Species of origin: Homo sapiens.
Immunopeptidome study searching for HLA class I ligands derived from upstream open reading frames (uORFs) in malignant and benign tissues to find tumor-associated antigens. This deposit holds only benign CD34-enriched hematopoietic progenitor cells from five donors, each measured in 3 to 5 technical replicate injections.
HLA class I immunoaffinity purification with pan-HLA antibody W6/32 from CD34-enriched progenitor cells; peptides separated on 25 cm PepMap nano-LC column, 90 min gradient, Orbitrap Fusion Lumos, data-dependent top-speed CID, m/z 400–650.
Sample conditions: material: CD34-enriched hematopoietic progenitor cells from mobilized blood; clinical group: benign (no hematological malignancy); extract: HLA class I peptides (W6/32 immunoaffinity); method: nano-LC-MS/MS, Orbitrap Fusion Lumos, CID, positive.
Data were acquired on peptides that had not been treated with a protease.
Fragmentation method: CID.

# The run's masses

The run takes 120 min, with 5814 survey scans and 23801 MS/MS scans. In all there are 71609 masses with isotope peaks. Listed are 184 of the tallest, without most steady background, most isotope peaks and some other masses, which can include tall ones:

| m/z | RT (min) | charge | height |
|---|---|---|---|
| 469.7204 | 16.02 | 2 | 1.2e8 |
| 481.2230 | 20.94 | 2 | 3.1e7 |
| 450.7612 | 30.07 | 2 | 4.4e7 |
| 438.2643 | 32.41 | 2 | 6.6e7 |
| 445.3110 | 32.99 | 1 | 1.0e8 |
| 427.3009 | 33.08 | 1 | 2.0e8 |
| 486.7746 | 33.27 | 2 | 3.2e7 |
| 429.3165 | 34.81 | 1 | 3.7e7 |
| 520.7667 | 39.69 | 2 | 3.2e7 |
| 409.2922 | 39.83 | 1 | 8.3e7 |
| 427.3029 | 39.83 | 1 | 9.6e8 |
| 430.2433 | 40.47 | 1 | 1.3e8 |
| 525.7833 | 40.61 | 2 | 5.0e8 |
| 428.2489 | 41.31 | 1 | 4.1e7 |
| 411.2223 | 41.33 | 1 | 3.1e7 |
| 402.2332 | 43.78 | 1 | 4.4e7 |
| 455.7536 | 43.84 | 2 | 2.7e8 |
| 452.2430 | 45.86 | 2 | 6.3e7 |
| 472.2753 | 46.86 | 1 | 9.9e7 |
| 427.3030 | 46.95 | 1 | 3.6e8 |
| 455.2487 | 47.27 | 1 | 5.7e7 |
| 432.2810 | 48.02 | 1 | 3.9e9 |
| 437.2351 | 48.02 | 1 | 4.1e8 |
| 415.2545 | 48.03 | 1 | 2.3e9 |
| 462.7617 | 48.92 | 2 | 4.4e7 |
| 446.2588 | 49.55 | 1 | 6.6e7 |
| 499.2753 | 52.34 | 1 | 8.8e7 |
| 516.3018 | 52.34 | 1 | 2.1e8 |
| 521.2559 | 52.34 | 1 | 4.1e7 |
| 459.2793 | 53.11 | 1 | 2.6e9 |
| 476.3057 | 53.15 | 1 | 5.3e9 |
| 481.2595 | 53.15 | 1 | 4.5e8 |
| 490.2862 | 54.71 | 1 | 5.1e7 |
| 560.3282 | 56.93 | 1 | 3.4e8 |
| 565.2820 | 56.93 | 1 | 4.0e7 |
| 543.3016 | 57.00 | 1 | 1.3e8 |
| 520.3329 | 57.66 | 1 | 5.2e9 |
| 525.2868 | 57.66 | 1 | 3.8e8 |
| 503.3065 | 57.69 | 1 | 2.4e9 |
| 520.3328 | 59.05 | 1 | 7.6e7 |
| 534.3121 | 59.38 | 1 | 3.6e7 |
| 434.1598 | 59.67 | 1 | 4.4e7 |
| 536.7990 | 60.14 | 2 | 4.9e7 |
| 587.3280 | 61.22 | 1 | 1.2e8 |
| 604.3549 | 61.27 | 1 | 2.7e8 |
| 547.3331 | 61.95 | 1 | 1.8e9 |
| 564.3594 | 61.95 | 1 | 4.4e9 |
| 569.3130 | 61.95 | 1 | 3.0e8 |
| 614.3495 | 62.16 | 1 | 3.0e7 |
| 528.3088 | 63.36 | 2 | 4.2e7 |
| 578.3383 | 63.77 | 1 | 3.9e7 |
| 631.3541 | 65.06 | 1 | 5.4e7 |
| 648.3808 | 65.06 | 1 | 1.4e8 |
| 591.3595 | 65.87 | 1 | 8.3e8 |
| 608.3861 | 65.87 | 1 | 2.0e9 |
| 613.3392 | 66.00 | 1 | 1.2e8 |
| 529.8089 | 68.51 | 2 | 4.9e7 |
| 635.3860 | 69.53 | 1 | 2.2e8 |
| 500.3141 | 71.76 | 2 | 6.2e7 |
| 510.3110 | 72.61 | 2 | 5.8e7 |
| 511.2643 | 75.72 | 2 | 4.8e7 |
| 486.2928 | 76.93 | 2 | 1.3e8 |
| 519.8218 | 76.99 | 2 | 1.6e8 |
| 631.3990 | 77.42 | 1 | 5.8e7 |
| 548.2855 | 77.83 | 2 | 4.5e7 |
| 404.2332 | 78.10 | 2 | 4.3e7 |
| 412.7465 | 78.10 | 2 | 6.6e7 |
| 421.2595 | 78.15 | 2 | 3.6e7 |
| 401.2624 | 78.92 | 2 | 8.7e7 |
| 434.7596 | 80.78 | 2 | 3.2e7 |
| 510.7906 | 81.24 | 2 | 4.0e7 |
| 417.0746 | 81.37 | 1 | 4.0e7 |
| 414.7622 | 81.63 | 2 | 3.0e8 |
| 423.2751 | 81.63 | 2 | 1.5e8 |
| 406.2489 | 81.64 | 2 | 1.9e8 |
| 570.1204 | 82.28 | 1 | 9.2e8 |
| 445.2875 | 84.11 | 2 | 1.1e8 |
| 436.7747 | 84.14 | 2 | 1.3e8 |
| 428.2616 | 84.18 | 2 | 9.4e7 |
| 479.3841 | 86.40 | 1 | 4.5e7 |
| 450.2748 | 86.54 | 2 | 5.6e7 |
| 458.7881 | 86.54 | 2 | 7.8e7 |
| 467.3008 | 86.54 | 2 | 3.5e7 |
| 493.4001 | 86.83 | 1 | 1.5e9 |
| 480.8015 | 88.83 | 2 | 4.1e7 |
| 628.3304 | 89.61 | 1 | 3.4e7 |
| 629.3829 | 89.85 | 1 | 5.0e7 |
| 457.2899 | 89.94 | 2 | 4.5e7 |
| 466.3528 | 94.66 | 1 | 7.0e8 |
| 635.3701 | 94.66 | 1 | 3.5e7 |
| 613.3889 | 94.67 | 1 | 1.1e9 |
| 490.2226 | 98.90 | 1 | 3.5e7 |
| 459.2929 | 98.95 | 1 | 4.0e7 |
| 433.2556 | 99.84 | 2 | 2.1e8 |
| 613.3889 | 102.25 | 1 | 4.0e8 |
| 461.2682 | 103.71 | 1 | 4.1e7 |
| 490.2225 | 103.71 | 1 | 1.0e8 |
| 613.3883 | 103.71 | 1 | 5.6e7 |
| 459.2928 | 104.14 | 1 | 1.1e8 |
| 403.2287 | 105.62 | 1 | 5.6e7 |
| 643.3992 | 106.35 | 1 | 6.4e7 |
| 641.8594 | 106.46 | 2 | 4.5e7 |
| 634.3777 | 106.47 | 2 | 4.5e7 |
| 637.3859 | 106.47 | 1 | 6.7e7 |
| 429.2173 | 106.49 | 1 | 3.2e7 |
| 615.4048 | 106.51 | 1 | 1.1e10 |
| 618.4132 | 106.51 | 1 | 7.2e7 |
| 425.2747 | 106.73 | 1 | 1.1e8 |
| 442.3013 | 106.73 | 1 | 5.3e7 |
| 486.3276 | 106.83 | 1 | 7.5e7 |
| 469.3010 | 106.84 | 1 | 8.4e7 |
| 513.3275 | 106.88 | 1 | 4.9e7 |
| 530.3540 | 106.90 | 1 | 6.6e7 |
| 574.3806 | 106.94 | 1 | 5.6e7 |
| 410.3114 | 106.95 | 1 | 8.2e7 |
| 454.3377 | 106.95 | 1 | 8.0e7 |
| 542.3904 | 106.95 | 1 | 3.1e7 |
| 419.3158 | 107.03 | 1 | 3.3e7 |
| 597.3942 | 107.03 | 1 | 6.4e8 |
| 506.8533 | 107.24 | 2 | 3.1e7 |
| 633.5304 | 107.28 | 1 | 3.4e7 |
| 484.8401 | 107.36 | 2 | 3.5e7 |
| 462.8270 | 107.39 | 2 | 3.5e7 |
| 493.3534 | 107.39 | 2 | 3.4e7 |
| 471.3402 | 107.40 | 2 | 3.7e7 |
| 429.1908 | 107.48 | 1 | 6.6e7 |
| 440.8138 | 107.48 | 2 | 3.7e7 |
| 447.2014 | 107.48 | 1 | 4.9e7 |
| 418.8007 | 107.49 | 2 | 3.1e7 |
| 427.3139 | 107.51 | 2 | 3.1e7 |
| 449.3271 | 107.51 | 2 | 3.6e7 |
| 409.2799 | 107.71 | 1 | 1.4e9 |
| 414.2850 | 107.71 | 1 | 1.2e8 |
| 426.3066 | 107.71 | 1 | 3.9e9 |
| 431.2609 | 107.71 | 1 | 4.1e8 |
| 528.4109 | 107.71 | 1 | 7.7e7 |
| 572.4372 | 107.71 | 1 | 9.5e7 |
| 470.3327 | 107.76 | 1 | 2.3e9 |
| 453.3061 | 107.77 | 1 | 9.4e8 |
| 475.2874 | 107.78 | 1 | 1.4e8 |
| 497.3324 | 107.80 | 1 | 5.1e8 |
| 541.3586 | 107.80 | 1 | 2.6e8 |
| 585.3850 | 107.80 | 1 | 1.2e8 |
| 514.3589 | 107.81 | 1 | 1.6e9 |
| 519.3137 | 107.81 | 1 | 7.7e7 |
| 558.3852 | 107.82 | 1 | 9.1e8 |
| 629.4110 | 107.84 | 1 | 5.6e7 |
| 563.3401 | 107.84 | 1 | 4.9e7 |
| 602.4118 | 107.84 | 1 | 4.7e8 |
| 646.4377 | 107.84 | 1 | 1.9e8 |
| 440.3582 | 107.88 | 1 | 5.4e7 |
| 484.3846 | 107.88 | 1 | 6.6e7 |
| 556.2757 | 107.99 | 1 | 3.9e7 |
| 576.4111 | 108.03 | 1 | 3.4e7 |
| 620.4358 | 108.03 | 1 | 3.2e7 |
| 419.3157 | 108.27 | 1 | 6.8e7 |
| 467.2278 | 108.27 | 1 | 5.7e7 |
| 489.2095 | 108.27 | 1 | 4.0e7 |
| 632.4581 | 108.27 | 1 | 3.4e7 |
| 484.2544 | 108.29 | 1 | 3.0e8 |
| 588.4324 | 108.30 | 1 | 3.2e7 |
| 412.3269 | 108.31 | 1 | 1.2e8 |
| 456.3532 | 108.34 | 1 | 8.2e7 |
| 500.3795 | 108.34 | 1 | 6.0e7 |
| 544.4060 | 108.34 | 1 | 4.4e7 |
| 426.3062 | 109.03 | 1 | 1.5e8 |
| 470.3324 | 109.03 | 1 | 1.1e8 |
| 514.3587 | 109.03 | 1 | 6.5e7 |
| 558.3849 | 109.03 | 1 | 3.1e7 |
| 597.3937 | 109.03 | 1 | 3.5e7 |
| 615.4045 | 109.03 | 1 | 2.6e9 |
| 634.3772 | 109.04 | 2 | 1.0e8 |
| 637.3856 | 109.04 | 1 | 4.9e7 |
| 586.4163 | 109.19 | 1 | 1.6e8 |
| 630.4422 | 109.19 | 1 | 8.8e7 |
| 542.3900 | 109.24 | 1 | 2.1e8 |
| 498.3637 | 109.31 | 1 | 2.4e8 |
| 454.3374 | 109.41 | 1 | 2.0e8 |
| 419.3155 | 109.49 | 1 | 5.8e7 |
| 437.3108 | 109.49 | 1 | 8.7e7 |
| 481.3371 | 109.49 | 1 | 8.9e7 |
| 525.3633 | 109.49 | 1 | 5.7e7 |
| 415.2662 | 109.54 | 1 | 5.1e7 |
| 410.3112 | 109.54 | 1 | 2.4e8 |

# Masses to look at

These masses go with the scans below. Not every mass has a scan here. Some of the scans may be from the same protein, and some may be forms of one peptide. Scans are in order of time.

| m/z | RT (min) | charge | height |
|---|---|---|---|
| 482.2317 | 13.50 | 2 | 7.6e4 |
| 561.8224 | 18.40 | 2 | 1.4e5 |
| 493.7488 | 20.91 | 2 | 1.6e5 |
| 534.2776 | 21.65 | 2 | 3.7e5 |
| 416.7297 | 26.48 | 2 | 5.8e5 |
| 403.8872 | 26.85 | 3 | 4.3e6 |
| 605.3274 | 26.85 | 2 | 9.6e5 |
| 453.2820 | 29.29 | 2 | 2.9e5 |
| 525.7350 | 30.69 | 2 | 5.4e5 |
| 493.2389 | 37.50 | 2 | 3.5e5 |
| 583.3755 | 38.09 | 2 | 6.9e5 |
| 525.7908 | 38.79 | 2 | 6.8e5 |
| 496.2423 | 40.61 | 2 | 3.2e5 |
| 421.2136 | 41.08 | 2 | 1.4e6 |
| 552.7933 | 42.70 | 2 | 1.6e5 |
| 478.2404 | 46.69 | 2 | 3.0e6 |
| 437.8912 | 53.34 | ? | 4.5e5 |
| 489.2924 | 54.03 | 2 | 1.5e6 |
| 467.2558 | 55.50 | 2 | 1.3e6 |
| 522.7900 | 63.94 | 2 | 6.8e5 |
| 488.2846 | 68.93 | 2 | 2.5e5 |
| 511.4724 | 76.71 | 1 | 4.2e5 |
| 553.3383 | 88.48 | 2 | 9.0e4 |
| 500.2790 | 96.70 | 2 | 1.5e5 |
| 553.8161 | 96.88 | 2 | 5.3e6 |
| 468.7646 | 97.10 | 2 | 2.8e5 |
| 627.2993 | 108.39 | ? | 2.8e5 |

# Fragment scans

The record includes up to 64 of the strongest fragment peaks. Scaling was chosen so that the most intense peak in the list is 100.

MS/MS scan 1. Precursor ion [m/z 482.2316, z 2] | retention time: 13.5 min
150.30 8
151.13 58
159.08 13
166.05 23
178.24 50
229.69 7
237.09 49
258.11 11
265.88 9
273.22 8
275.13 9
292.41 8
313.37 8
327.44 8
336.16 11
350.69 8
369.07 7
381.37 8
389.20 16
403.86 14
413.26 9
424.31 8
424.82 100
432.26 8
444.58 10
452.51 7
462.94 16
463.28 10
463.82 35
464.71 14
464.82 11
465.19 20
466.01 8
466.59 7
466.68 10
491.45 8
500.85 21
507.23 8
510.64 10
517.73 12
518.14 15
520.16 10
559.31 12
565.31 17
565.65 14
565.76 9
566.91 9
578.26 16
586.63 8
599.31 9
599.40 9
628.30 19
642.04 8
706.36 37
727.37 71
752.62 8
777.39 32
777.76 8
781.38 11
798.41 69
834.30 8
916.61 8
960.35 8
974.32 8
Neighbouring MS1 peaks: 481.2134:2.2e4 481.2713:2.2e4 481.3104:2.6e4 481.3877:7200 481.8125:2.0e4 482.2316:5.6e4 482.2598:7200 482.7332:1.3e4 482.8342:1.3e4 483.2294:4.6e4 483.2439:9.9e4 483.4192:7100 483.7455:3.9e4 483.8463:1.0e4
Proposed peptide: DAAKNQVAM[Oxidation]
Confidence in the match: very high
Competing matches: -
What each peak is:
ion	m/z
y1	166.05
y2	237.09
y3	336.16
y5	578.26
y6	706.36
y7	777.39
y7++	389.20
b3	258.11
b6	628.30
b7	727.37
b8	798.41
b8-NH3	781.38
a2	159.08

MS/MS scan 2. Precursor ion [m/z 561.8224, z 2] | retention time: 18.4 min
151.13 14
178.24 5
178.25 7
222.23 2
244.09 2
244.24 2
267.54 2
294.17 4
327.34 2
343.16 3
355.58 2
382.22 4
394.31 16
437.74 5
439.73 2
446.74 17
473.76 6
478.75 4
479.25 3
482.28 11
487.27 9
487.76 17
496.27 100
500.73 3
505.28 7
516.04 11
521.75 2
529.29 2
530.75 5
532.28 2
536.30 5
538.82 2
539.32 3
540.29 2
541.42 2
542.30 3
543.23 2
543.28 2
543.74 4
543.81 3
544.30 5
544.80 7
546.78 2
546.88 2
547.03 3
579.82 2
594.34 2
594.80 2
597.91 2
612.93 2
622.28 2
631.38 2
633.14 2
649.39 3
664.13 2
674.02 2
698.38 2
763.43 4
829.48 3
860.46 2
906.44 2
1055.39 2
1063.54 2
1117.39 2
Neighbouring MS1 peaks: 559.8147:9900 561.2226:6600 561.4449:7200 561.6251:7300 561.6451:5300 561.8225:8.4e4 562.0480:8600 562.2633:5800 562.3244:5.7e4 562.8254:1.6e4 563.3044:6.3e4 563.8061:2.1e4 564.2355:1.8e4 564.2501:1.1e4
Proposed peptide: HRNKINEVL
Confidence in the match: very high
Competing matches: -
What each peak is:
ion	m/z
y7	829.48
b2	294.17
b4	536.30
b5	649.39
b6	763.43
b6++	382.22
b7++	446.74
b8++	496.27
b5-H2O	631.38
b7-H2O++	437.74
b8-H2O++	487.27
b8-NH3++	487.76
internal NE	244.09
internal NEV	343.16

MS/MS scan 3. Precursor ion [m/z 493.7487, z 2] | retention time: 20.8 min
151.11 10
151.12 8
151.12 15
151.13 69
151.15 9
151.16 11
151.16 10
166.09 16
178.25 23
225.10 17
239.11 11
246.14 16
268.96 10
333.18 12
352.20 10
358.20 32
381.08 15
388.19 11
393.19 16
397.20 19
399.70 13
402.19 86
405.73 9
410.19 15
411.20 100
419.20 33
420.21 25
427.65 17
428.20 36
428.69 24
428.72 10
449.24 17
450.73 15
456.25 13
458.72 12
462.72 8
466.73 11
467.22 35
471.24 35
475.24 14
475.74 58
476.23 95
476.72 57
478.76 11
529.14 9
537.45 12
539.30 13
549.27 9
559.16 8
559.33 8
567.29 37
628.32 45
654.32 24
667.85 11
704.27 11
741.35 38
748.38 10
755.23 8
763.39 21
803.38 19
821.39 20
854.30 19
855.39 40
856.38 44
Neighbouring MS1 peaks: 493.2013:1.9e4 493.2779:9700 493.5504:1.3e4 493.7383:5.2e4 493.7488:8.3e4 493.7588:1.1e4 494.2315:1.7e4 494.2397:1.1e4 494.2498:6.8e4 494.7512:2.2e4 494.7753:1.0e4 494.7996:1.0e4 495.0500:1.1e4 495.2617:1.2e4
Proposed peptide: THLSQSSNL
Confidence in the match: very high
Competing matches: -
What each peak is:
ion	m/z
y2	246.14
y3	333.18
y4	420.21
y7	748.38
b2	239.11
b3	352.20
b5	567.29
b6	654.32
b7	741.35
b8	855.39
b8++	428.20
y4-H2O	402.19
b5-H2O	549.27
b8-H2O++	419.20

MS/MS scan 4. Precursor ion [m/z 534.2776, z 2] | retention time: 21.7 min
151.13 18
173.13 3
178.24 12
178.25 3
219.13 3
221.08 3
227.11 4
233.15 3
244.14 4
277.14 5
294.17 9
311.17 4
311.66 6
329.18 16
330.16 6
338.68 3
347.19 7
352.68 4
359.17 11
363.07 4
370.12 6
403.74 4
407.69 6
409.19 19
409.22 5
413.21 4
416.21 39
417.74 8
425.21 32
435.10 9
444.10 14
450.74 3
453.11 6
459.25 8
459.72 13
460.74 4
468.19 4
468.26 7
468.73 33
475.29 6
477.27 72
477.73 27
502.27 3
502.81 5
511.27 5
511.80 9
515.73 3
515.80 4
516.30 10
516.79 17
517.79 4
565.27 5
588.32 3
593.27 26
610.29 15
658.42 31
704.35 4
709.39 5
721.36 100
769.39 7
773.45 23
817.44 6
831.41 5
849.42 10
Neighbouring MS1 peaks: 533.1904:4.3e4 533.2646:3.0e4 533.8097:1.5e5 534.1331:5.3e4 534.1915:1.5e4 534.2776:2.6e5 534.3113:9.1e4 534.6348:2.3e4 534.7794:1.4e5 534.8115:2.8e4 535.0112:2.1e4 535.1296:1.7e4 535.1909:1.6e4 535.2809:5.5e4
Proposed peptide: SRDSFKQSL
Confidence in the match: very high
Competing matches: -
What each peak is:
ion	m/z
y2	219.13
y3	347.19
y4	475.29
y6	709.39
b2	244.14
b3	359.17
b5	593.27
b6	721.36
b7	849.42
b7++	425.21
b8++	468.73
y3-H2O	329.18
y3-NH3	330.16
b2-NH3	227.11
b7-H2O	831.41
b7-H2O++	416.21
b8-H2O++	459.72
a5	565.27

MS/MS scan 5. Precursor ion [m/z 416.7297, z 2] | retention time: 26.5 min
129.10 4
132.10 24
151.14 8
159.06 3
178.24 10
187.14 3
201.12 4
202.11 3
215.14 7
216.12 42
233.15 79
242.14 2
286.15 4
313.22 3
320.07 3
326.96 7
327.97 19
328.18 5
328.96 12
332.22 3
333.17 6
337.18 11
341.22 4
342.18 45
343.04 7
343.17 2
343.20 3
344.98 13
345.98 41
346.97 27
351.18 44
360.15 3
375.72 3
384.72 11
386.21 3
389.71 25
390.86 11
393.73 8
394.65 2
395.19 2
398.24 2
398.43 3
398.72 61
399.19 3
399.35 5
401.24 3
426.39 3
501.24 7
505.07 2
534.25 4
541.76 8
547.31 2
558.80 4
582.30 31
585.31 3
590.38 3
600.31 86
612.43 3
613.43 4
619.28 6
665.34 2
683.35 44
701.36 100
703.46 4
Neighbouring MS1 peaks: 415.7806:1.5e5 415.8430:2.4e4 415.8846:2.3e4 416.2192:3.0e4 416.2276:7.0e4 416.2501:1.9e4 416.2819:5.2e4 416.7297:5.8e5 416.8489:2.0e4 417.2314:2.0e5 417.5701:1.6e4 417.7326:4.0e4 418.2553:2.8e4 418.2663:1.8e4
Proposed peptide: ERGASVTL
Confidence in the match: very high
Competing matches: -
What each peak is:
ion	m/z
y1	132.10
y2	233.15
y3	332.22
y6	547.31
b2	286.15
b3	343.17
b5	501.24
b6	600.31
b7	701.36
b7++	351.18
y2-H2O	215.14
y4-H2O	401.24
y7-H2O++	343.20
b6-H2O	582.30
b7-H2O	683.35
b7-H2O++	342.18
internal VT	201.12

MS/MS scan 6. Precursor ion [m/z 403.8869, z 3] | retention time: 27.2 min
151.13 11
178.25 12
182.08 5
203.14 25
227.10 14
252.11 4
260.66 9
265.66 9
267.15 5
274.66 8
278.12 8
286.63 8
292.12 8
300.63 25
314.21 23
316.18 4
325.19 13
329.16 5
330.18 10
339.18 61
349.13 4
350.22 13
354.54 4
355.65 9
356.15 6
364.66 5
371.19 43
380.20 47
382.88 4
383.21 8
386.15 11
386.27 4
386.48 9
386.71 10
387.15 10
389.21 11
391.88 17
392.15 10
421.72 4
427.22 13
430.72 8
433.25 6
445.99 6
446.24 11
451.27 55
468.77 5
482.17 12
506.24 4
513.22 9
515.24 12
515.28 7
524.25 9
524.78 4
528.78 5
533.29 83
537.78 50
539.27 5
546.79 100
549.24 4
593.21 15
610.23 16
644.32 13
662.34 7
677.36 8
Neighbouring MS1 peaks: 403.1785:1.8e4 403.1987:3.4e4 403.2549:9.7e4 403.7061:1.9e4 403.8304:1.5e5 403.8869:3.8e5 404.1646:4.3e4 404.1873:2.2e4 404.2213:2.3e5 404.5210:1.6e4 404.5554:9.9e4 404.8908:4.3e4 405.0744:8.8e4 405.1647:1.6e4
Proposed peptide: VHLTPEEKSAV
Confidence in the match: very high
Competing matches: -
What each peak is:
ion	m/z
y5	533.29
y5++	267.15
y6	662.34
y7++	380.20
y8++	430.72
b3	350.22
b4	451.27
b5++	274.66
b6	677.36
b6++	339.18
b10++	546.79
y5-H2O	515.28
y6-H2O	644.32
y7-H2O++	371.19
y8-H2O++	421.72
b4-H2O	433.25
b5-H2O++	265.66
b6-H2O++	330.18
b10-H2O++	537.78
internal PE	227.10
internal PEE	356.15

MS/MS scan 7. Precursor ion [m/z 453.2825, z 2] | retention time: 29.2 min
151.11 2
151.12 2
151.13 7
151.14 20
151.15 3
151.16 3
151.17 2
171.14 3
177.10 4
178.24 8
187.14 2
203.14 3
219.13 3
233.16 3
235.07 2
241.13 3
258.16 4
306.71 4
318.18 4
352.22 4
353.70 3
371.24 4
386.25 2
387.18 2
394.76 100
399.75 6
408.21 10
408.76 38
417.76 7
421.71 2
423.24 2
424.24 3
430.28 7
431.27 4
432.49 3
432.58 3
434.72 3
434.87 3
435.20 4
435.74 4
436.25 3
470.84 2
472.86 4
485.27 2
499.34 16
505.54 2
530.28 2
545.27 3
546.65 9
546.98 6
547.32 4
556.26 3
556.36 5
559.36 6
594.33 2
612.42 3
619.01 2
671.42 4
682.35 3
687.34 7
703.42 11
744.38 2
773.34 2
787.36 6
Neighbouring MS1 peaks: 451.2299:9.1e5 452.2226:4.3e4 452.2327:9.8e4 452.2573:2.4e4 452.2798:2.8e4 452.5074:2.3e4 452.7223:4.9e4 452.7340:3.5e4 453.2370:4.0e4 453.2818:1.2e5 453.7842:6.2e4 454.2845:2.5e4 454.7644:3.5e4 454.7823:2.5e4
Proposed peptide: TRIKGFIA
Confidence in the match: very high
Competing matches: -
What each peak is:
ion	m/z
y2	203.14
b2	258.16
b3	371.24
b4	499.34
b5	556.36
b6	703.42
b6++	352.22
b7++	408.76
b2-NH3	241.13
b7-H2O++	399.75
internal GFI	318.18

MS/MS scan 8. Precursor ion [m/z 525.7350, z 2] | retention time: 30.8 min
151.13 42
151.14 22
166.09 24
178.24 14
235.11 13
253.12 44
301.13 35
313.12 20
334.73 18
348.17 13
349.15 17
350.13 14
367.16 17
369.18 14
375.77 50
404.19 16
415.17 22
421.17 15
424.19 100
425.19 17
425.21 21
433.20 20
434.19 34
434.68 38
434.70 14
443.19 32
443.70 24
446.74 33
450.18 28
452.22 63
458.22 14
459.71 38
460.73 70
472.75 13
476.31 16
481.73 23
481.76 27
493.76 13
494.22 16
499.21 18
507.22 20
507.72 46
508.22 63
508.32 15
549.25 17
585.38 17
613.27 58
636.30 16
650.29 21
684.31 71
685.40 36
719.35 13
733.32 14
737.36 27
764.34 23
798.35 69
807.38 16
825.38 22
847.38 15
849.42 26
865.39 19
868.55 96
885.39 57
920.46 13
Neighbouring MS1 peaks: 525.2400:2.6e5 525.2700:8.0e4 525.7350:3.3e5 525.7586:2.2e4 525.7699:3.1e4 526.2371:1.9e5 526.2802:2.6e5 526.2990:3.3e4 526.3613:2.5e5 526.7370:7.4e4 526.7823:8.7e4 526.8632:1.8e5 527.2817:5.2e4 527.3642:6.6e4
Proposed peptide: YHNPTANSF
Confidence in the match: very high
Competing matches: -
What each peak is:
ion	m/z
y1	166.09
y2	253.12
y3	367.16
y6	636.30
b2	301.13
b3	415.17
b5	613.27
b6	684.31
b7	798.35
b8	885.39
b8++	443.19
y2-H2O	235.11
y3-H2O	349.15
y3-NH3	350.13
y4-NH3	421.17
b4-H2O	494.22
b8-H2O++	434.19
b8-NH3++	434.68

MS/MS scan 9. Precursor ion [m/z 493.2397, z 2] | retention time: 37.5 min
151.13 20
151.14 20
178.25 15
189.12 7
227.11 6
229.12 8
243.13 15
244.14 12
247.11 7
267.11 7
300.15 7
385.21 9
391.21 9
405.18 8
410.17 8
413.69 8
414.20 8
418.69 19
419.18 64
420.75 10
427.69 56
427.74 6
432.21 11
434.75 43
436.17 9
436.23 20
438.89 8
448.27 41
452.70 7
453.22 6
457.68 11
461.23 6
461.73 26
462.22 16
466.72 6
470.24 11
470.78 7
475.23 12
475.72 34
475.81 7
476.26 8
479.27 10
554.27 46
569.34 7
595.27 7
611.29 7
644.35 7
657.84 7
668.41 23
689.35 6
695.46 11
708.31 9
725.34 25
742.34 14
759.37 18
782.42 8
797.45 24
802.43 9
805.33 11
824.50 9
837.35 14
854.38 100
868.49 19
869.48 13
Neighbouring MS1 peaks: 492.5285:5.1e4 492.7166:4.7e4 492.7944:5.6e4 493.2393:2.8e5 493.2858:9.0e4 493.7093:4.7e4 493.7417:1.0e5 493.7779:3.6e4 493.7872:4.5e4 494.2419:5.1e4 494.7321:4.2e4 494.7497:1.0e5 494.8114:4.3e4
Proposed peptide: SRFYGNEL
Confidence in the match: very high
Competing matches: -
What each peak is:
ion	m/z
y4	432.21
y5	595.27
y6	742.34
b2	244.14
b3	391.21
b4	554.27
b5	611.29
b6	725.34
b7	854.38
b7++	427.69
y2-H2O	243.13
y4-H2O	414.20
b2-NH3	227.11
b6-NH3	708.31
b7-NH3	837.35
b7-H2O++	418.69
b7-NH3++	419.18

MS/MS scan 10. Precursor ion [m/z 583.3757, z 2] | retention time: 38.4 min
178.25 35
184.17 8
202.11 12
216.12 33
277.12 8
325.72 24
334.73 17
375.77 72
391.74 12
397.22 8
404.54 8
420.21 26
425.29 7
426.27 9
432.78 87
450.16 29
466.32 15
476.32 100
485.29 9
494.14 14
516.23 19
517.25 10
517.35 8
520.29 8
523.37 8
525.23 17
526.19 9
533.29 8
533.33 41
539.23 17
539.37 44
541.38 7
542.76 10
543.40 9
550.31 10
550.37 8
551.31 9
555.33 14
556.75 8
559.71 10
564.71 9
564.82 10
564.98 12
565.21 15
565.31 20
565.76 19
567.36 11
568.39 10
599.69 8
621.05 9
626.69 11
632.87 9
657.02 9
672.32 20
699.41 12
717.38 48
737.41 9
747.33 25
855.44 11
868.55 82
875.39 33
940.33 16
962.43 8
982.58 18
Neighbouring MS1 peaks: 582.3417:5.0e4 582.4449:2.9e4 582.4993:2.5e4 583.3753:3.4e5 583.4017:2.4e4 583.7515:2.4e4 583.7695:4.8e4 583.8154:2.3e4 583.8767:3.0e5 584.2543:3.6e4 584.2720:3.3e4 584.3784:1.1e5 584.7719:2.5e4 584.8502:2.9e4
Proposed peptide: unidentified

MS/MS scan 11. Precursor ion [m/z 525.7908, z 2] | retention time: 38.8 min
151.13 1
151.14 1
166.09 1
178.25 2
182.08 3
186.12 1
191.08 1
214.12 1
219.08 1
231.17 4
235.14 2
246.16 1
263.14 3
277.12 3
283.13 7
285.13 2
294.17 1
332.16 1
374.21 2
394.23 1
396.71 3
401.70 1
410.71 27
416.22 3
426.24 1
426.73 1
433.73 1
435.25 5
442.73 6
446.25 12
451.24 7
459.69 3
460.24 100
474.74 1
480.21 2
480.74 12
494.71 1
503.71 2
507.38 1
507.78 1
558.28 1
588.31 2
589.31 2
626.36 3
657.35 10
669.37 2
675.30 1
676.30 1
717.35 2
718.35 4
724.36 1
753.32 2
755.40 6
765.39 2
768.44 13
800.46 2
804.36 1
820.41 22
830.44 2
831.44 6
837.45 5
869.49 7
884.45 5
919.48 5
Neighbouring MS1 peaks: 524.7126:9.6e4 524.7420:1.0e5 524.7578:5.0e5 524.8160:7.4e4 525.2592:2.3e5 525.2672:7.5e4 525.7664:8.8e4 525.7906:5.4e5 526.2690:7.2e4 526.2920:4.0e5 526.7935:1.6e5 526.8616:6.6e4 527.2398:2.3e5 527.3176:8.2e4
Proposed peptide: HRTYVYVL
Confidence in the match: very high
Competing matches: -
What each peak is:
ion	m/z
y2	231.17
y3	394.23
b2	294.17
b4	558.28
b5	657.35
b6	820.41
b6++	410.71
b7	919.48
b7++	460.24
b6-H2O++	401.70
b7-H2O++	451.24
internal YV-CO	235.14
internal YV	263.14
Probably mixed in: SMLEDVQRA/2 at m/z 524.76, with b2 219.08, y2 246.16, b3 332.16, y3 374.21, y5 588.31, b6 675.30, y6 717.35, y7 830.44

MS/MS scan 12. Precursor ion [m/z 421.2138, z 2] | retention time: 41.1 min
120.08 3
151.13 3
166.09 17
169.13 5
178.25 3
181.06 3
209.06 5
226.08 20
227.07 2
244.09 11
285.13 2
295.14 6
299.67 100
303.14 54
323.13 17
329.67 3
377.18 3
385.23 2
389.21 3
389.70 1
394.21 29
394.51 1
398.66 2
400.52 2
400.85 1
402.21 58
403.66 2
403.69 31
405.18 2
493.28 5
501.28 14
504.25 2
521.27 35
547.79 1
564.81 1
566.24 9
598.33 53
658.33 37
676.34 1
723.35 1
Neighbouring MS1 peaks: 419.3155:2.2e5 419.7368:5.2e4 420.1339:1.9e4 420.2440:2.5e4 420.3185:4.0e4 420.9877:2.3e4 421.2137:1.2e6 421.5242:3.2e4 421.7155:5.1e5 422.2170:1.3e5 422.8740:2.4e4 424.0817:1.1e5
Proposed peptide: ENPVVHF
Confidence in the match: high
Competing matches: -
What each peak is:
ion	m/z
y1	166.09
y2	303.14
y3	402.21
y4	501.28
y5	598.33
y5++	299.67
b2	244.09
b6	676.34
y2-H2O	285.13
b2-H2O	226.08
b2-NH3	227.07
b3-H2O	323.13
b5-H2O	521.27
b6-H2O	658.33
b6-H2O++	329.67
F immonium	120.08

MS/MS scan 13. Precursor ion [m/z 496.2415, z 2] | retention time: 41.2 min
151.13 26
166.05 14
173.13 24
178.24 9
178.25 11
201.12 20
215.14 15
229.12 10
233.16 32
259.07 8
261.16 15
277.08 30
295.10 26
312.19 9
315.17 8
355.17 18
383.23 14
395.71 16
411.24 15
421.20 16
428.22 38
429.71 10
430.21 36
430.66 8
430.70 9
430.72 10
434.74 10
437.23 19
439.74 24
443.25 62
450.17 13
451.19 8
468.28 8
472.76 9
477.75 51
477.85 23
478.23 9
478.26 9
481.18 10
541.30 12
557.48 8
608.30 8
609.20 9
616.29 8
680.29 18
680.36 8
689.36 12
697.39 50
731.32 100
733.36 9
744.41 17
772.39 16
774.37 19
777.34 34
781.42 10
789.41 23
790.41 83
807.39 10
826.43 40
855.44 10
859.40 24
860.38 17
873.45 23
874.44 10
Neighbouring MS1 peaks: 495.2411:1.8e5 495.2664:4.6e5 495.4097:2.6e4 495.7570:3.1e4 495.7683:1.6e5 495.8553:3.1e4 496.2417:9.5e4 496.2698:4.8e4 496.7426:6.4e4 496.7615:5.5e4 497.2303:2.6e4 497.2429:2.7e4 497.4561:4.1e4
Proposed peptide: TPITQGVEM[Oxidation]
Confidence in the match: very high
Competing matches: -
What each peak is:
ion	m/z
y1	166.05
y2	295.10
y4	451.19
y6	680.29
b3	312.19
b5	541.30
b7	697.39
b8	826.43
y2-H2O	277.08
y6-CH4SO	616.29
b7-NH3	680.36

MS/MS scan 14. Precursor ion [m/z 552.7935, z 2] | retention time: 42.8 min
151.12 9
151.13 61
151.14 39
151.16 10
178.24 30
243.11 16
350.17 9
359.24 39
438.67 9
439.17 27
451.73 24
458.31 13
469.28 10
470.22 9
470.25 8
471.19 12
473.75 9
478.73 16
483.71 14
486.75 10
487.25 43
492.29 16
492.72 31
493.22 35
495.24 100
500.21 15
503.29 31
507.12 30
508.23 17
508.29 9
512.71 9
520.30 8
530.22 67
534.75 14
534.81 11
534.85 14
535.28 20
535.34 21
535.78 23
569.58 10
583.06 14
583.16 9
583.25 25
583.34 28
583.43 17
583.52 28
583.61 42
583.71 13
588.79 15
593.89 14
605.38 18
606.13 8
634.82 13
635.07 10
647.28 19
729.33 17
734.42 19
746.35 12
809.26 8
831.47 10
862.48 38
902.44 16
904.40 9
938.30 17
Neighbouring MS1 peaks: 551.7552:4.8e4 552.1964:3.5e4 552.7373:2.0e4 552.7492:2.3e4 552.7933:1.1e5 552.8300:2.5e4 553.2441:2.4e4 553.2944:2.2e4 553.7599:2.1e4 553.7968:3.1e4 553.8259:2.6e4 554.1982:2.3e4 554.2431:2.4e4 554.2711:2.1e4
Proposed peptide: NQQEFVRAL
Confidence in the match: very high
Competing matches: -
What each peak is:
ion	m/z
y3	359.24
y4	458.31
y5	605.38
y6	734.42
y7	862.48
b2	243.11
b4	500.21
b5	647.28
b6	746.35
b7	902.44
b7++	451.73
b8++	487.25
b8-NH3++	478.73

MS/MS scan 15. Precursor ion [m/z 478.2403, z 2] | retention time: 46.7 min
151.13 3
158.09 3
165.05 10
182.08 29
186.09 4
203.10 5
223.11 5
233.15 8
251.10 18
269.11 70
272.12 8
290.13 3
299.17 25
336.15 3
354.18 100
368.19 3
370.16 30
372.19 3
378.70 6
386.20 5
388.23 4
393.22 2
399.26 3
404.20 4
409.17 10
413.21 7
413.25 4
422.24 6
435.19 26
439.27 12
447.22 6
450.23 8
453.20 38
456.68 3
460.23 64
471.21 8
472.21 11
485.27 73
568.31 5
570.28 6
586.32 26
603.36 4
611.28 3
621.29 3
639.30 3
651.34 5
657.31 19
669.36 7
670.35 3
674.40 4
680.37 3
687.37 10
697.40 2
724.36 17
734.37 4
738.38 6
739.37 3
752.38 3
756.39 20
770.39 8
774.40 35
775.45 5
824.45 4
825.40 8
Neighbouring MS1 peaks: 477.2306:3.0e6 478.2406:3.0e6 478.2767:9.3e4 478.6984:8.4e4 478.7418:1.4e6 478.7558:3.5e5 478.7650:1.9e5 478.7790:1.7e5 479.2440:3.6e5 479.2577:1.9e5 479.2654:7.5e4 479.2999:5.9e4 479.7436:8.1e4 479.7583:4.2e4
Proposed peptide: NAISVTTSY
Confidence in the match: very high
Competing matches: -
What each peak is:
ion	m/z
y1	182.08
y2	269.11
y3	370.16
y4	471.21
y5	570.28
y6	657.31
y7	770.39
b2	186.09
b3	299.17
b4	386.20
b5	485.27
b6	586.32
b7	687.37
b8	774.40
y2-H2O	251.10
y4-H2O	453.20
y6-H2O	639.30
y7-H2O	752.38
b4-H2O	368.19
b6-H2O	568.31
b7-H2O	669.36
b7-NH3	670.35
b8-H2O	756.39
a2	158.09
internal TT	203.10
internal TTS-H2O	272.12
internal TTS	290.13

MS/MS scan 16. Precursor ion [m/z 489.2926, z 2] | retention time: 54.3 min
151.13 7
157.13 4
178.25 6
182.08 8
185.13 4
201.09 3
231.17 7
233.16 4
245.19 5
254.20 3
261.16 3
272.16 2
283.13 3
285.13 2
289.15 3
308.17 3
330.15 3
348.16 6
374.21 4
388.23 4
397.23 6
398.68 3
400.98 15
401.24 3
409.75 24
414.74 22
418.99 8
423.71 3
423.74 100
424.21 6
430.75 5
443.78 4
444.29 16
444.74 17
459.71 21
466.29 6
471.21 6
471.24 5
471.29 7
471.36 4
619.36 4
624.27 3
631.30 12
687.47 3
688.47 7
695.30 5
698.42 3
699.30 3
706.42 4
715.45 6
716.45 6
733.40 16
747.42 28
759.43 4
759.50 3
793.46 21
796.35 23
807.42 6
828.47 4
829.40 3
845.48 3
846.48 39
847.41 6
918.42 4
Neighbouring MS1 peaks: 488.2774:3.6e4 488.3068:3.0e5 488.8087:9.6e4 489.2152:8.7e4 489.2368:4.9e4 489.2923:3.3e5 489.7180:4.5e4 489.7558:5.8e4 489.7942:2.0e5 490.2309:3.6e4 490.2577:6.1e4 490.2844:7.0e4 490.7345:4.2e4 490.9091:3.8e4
Proposed peptide: AHVPTLQVL
Confidence in the match: moderate
Competing matches: ALSPHNILL (very low)
The evidence is split between these peptides.
What each peak is for the leading candidate:
ion	m/z
y2	231.17
b3	308.17
b6	619.36
b7	747.42
b7++	374.21
b8	846.48
b8++	423.74
b8-H2O	828.47
b8-H2O++	414.74

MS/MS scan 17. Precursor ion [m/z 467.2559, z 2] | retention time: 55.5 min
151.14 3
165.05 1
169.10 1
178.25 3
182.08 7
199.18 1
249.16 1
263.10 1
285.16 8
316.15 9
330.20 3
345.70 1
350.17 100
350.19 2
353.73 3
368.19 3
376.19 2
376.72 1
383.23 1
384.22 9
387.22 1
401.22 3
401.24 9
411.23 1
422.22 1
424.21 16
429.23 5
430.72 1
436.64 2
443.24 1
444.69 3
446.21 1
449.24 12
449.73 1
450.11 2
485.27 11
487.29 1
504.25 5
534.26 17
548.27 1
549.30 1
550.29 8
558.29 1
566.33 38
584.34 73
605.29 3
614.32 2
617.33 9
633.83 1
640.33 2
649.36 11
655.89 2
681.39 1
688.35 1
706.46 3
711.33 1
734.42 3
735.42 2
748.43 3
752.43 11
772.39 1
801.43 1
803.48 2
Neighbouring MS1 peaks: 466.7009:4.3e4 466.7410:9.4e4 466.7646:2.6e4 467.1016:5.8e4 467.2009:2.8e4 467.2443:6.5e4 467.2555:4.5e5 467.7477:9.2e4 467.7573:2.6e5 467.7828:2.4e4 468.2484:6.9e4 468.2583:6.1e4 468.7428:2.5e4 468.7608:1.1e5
Proposed peptide: NAVVTVPAY
Confidence in the match: very high
Competing matches: -
What each peak is:
ion	m/z
y1	182.08
y3	350.17
y4	449.24
y5	550.29
y6	649.36
y7	748.43
b3	285.16
b4	384.22
b5	485.27
b6	584.34
b7	681.39
b8	752.43
b6-H2O	566.33
b8-H2O	734.42
internal PA	169.10

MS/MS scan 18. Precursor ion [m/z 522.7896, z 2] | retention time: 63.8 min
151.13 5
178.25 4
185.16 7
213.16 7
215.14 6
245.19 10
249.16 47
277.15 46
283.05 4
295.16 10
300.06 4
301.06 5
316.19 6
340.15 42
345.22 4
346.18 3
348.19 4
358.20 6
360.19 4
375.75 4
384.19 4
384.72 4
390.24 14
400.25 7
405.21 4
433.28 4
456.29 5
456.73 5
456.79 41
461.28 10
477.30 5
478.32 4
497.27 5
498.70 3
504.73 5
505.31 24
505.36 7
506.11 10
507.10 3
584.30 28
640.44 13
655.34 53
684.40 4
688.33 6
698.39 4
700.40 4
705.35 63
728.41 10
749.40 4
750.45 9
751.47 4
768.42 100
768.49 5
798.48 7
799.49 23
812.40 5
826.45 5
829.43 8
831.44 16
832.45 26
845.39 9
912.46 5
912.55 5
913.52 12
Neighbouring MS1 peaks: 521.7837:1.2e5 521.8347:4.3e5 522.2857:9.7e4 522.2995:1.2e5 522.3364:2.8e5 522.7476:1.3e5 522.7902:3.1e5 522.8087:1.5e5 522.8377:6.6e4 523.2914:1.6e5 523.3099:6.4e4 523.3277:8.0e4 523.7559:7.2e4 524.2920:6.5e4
Proposed peptide: YLIASIDHL
Confidence in the match: very high
Competing matches: -
What each peak is:
ion	m/z
y3	384.19
y4	497.27
y5	584.30
y6	655.34
y7	768.42
y7++	384.72
b2	277.15
b3	390.24
b4	461.28
a2	249.16
a4	433.28

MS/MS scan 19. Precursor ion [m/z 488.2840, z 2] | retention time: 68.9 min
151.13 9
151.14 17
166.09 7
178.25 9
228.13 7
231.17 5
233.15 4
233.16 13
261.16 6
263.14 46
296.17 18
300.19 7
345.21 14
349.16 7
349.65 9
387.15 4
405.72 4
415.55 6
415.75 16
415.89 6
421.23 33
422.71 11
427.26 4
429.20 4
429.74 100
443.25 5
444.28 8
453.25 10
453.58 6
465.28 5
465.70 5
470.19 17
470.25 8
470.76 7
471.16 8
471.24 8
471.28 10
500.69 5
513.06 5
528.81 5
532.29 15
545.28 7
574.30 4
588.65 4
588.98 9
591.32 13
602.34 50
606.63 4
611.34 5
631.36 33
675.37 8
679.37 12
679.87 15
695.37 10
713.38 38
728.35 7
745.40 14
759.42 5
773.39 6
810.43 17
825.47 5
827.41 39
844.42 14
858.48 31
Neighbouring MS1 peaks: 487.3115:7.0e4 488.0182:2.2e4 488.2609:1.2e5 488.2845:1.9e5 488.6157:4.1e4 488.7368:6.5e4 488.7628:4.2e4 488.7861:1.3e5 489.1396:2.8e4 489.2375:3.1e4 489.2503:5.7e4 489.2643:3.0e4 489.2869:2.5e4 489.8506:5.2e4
Proposed peptide: DRFLVNLV
Confidence in the match: high
Competing matches: -
What each peak is:
ion	m/z
y2	231.17
y3	345.21
y4	444.28
b4	532.29
b5	631.36
b6	745.40
b7	858.48
b7++	429.74
y4-NH3	427.26
b7-NH3++	421.23

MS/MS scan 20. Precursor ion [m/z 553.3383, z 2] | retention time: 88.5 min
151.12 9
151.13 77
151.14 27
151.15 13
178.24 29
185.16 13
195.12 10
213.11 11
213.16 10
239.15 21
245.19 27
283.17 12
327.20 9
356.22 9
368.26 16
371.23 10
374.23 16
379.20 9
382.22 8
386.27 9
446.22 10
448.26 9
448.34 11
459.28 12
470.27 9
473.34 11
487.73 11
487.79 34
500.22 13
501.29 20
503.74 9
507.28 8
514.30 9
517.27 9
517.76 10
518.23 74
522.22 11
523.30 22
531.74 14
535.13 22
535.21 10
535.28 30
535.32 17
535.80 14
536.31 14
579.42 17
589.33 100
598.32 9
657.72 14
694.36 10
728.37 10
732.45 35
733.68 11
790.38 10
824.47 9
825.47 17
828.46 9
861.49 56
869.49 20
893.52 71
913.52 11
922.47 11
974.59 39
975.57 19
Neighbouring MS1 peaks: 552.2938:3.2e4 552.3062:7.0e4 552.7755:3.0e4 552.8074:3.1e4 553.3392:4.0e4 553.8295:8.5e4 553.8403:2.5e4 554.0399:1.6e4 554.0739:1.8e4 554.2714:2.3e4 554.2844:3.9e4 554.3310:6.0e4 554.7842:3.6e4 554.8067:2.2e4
Proposed peptide: VLMKFLELL
Confidence in the match: very high
Competing matches: -
What each peak is:
ion	m/z
y2	245.19
y3	374.23
y7	893.52
b2	213.16
b6	732.45
b7	861.49
b8++	487.79
y3-H2O	356.22
a2	185.16
Probably mixed in: SMADIPLGFGV/2 at m/z 553.78, with y4 379.20, b5 518.23, y6 589.33, b7 728.37

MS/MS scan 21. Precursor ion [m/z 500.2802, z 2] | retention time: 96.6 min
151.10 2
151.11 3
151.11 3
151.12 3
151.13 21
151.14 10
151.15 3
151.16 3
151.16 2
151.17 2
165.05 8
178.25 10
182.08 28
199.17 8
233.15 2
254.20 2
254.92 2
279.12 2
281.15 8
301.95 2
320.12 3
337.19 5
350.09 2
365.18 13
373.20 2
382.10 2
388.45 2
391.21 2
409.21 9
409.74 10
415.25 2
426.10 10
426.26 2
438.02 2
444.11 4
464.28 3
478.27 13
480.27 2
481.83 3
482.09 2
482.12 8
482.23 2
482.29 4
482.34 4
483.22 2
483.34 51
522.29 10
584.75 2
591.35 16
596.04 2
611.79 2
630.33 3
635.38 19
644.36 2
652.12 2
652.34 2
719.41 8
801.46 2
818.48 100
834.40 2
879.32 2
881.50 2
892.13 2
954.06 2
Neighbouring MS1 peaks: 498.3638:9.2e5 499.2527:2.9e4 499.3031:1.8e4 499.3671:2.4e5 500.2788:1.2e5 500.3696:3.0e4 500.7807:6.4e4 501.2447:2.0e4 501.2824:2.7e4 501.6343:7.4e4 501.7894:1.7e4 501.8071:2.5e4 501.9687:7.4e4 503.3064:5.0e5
Proposed peptide: [Gln->pyro-Glu]-QPGVLIQVY
Confidence in the match: very high
Competing matches: -
What each peak is:
ion	m/z
y1	182.08
y2	281.15
y3	409.21
y4	522.29
y5	635.38
b4	365.18
b5	478.27
b6	591.35
b7	719.41
b8	818.48
b8-NH3	801.46
a4	337.19

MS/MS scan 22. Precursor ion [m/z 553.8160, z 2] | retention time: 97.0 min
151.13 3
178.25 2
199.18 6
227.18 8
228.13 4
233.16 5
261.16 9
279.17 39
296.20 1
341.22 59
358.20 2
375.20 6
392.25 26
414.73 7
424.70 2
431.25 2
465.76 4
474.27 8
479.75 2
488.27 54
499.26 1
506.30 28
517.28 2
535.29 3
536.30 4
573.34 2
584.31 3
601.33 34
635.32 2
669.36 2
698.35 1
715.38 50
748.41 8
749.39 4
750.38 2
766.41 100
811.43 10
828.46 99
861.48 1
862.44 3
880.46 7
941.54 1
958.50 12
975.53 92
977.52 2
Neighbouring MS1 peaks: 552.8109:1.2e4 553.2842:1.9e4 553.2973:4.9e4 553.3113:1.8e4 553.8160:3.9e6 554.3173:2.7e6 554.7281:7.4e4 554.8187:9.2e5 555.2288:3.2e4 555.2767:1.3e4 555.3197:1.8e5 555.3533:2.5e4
Proposed peptide: ILNPYNLFL
Confidence in the match: very high
Competing matches: -
What each peak is:
ion	m/z
y2	279.17
y3	392.25
y4	506.30
y5	669.36
y6	766.41
y7	880.46
b2	227.18
b3	341.22
b5	601.33
b6	715.38
b7	828.46
b8	975.53
y2-H2O	261.16
y6-NH3	749.39
b5-NH3	584.31
b6-NH3	698.35
b7-NH3	811.43
b8-NH3	958.50
a2	199.18
a5	573.34
internal LN	228.13
internal NLF	375.20
internal PYNLF	635.32

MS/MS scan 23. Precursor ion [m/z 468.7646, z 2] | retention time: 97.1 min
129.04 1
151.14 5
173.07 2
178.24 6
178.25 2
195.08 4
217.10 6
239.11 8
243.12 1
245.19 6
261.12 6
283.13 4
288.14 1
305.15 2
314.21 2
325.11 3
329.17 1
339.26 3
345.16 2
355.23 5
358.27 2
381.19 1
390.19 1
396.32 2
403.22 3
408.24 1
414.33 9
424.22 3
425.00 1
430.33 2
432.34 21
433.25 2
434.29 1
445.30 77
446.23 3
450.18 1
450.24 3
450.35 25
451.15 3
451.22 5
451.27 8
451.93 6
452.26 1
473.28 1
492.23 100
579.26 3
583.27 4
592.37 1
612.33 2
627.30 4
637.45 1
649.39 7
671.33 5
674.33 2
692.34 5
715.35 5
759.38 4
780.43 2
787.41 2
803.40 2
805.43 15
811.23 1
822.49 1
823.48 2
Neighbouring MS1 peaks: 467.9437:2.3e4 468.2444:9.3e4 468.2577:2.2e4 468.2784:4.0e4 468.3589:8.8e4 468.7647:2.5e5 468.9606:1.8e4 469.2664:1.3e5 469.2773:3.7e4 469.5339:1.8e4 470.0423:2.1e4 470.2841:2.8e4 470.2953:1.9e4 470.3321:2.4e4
Proposed peptide: GVMGFSILL
Confidence in the match: very high
Competing matches: -
What each peak is:
ion	m/z
y2	245.19
y3	358.27
y4	445.30
y5	592.37
y6	649.39
y7	780.43
b3	288.14
b4	345.16
b5	492.23
b6	579.26
b7	692.34
b8	805.43
b7-H2O	674.33
b8-H2O	787.41
internal SIL	314.21

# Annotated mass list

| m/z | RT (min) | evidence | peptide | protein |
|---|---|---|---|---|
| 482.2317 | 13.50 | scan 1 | DAAKNQVAM[Oxidation] | HSPA8 (or a close relative) |
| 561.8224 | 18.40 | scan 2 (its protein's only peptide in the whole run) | HRNKINEVL | CEP152 (rests on one peptide) |
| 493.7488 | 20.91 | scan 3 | THLSQSSNL | MEF2C |
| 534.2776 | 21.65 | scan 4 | SRDSFKQSL | KDM3B |
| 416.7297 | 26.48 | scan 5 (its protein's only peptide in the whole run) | ERGASVTL | TONSL (rests on one peptide) |
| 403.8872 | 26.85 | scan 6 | VHLTPEEKSAV | HBB (or a close relative) |
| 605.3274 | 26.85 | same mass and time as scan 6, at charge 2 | VHLTPEEKSAV | HBB (or a close relative) |
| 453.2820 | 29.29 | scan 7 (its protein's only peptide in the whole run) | TRIKGFIA | SFT2D2 (rests on one peptide) |
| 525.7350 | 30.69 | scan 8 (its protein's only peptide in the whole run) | YHNPTANSF | VASP (rests on one peptide) |
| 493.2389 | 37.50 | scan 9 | SRFYGNEL | POLK |
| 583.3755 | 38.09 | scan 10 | unknown | - |
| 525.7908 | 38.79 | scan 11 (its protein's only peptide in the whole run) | HRTYVYVL | NUDT3 (or a close relative) (rests on one peptide) |
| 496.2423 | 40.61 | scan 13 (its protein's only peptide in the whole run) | TPITQGVEM[Oxidation] | IGLL1 (rests on one peptide) |
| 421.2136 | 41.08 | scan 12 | ENPVVHF | - |
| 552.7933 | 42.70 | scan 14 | NQQEFVRAL | RPS19 |
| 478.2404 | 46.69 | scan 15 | NAISVTTSY | CTR9 |
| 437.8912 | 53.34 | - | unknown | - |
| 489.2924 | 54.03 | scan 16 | AHVPTLQVL (uncertain) | ATP5F1D, if the peptide is right |
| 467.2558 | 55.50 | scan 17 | NAVVTVPAY | HSPA8 |
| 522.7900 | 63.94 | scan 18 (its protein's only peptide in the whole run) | YLIASIDHL | ORC2 (rests on one peptide) |
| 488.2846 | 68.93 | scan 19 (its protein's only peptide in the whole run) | DRFLVNLV | AFM (rests on one peptide) |
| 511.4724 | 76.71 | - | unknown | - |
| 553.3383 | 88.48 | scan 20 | VLMKFLELL | AP2B1 |
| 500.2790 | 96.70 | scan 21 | [Gln->pyro-Glu]-QPGVLIQVY | HSPA8 (or a close relative) |
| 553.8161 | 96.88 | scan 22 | ILNPYNLFL | KDM5B |
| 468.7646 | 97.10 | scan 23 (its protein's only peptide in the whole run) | GVMGFSILL | TMEM163 (rests on one peptide) |
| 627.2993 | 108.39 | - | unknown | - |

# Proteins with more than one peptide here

- Scans 1, 17 and 21: 3 peptides of Heat shock cognate 71 kDa protein (HSPA8, P11142). These scans cover residues 53-61, 141-149 and 435-443 of its 646 residues. 2 of the peptides could also come from a close relative.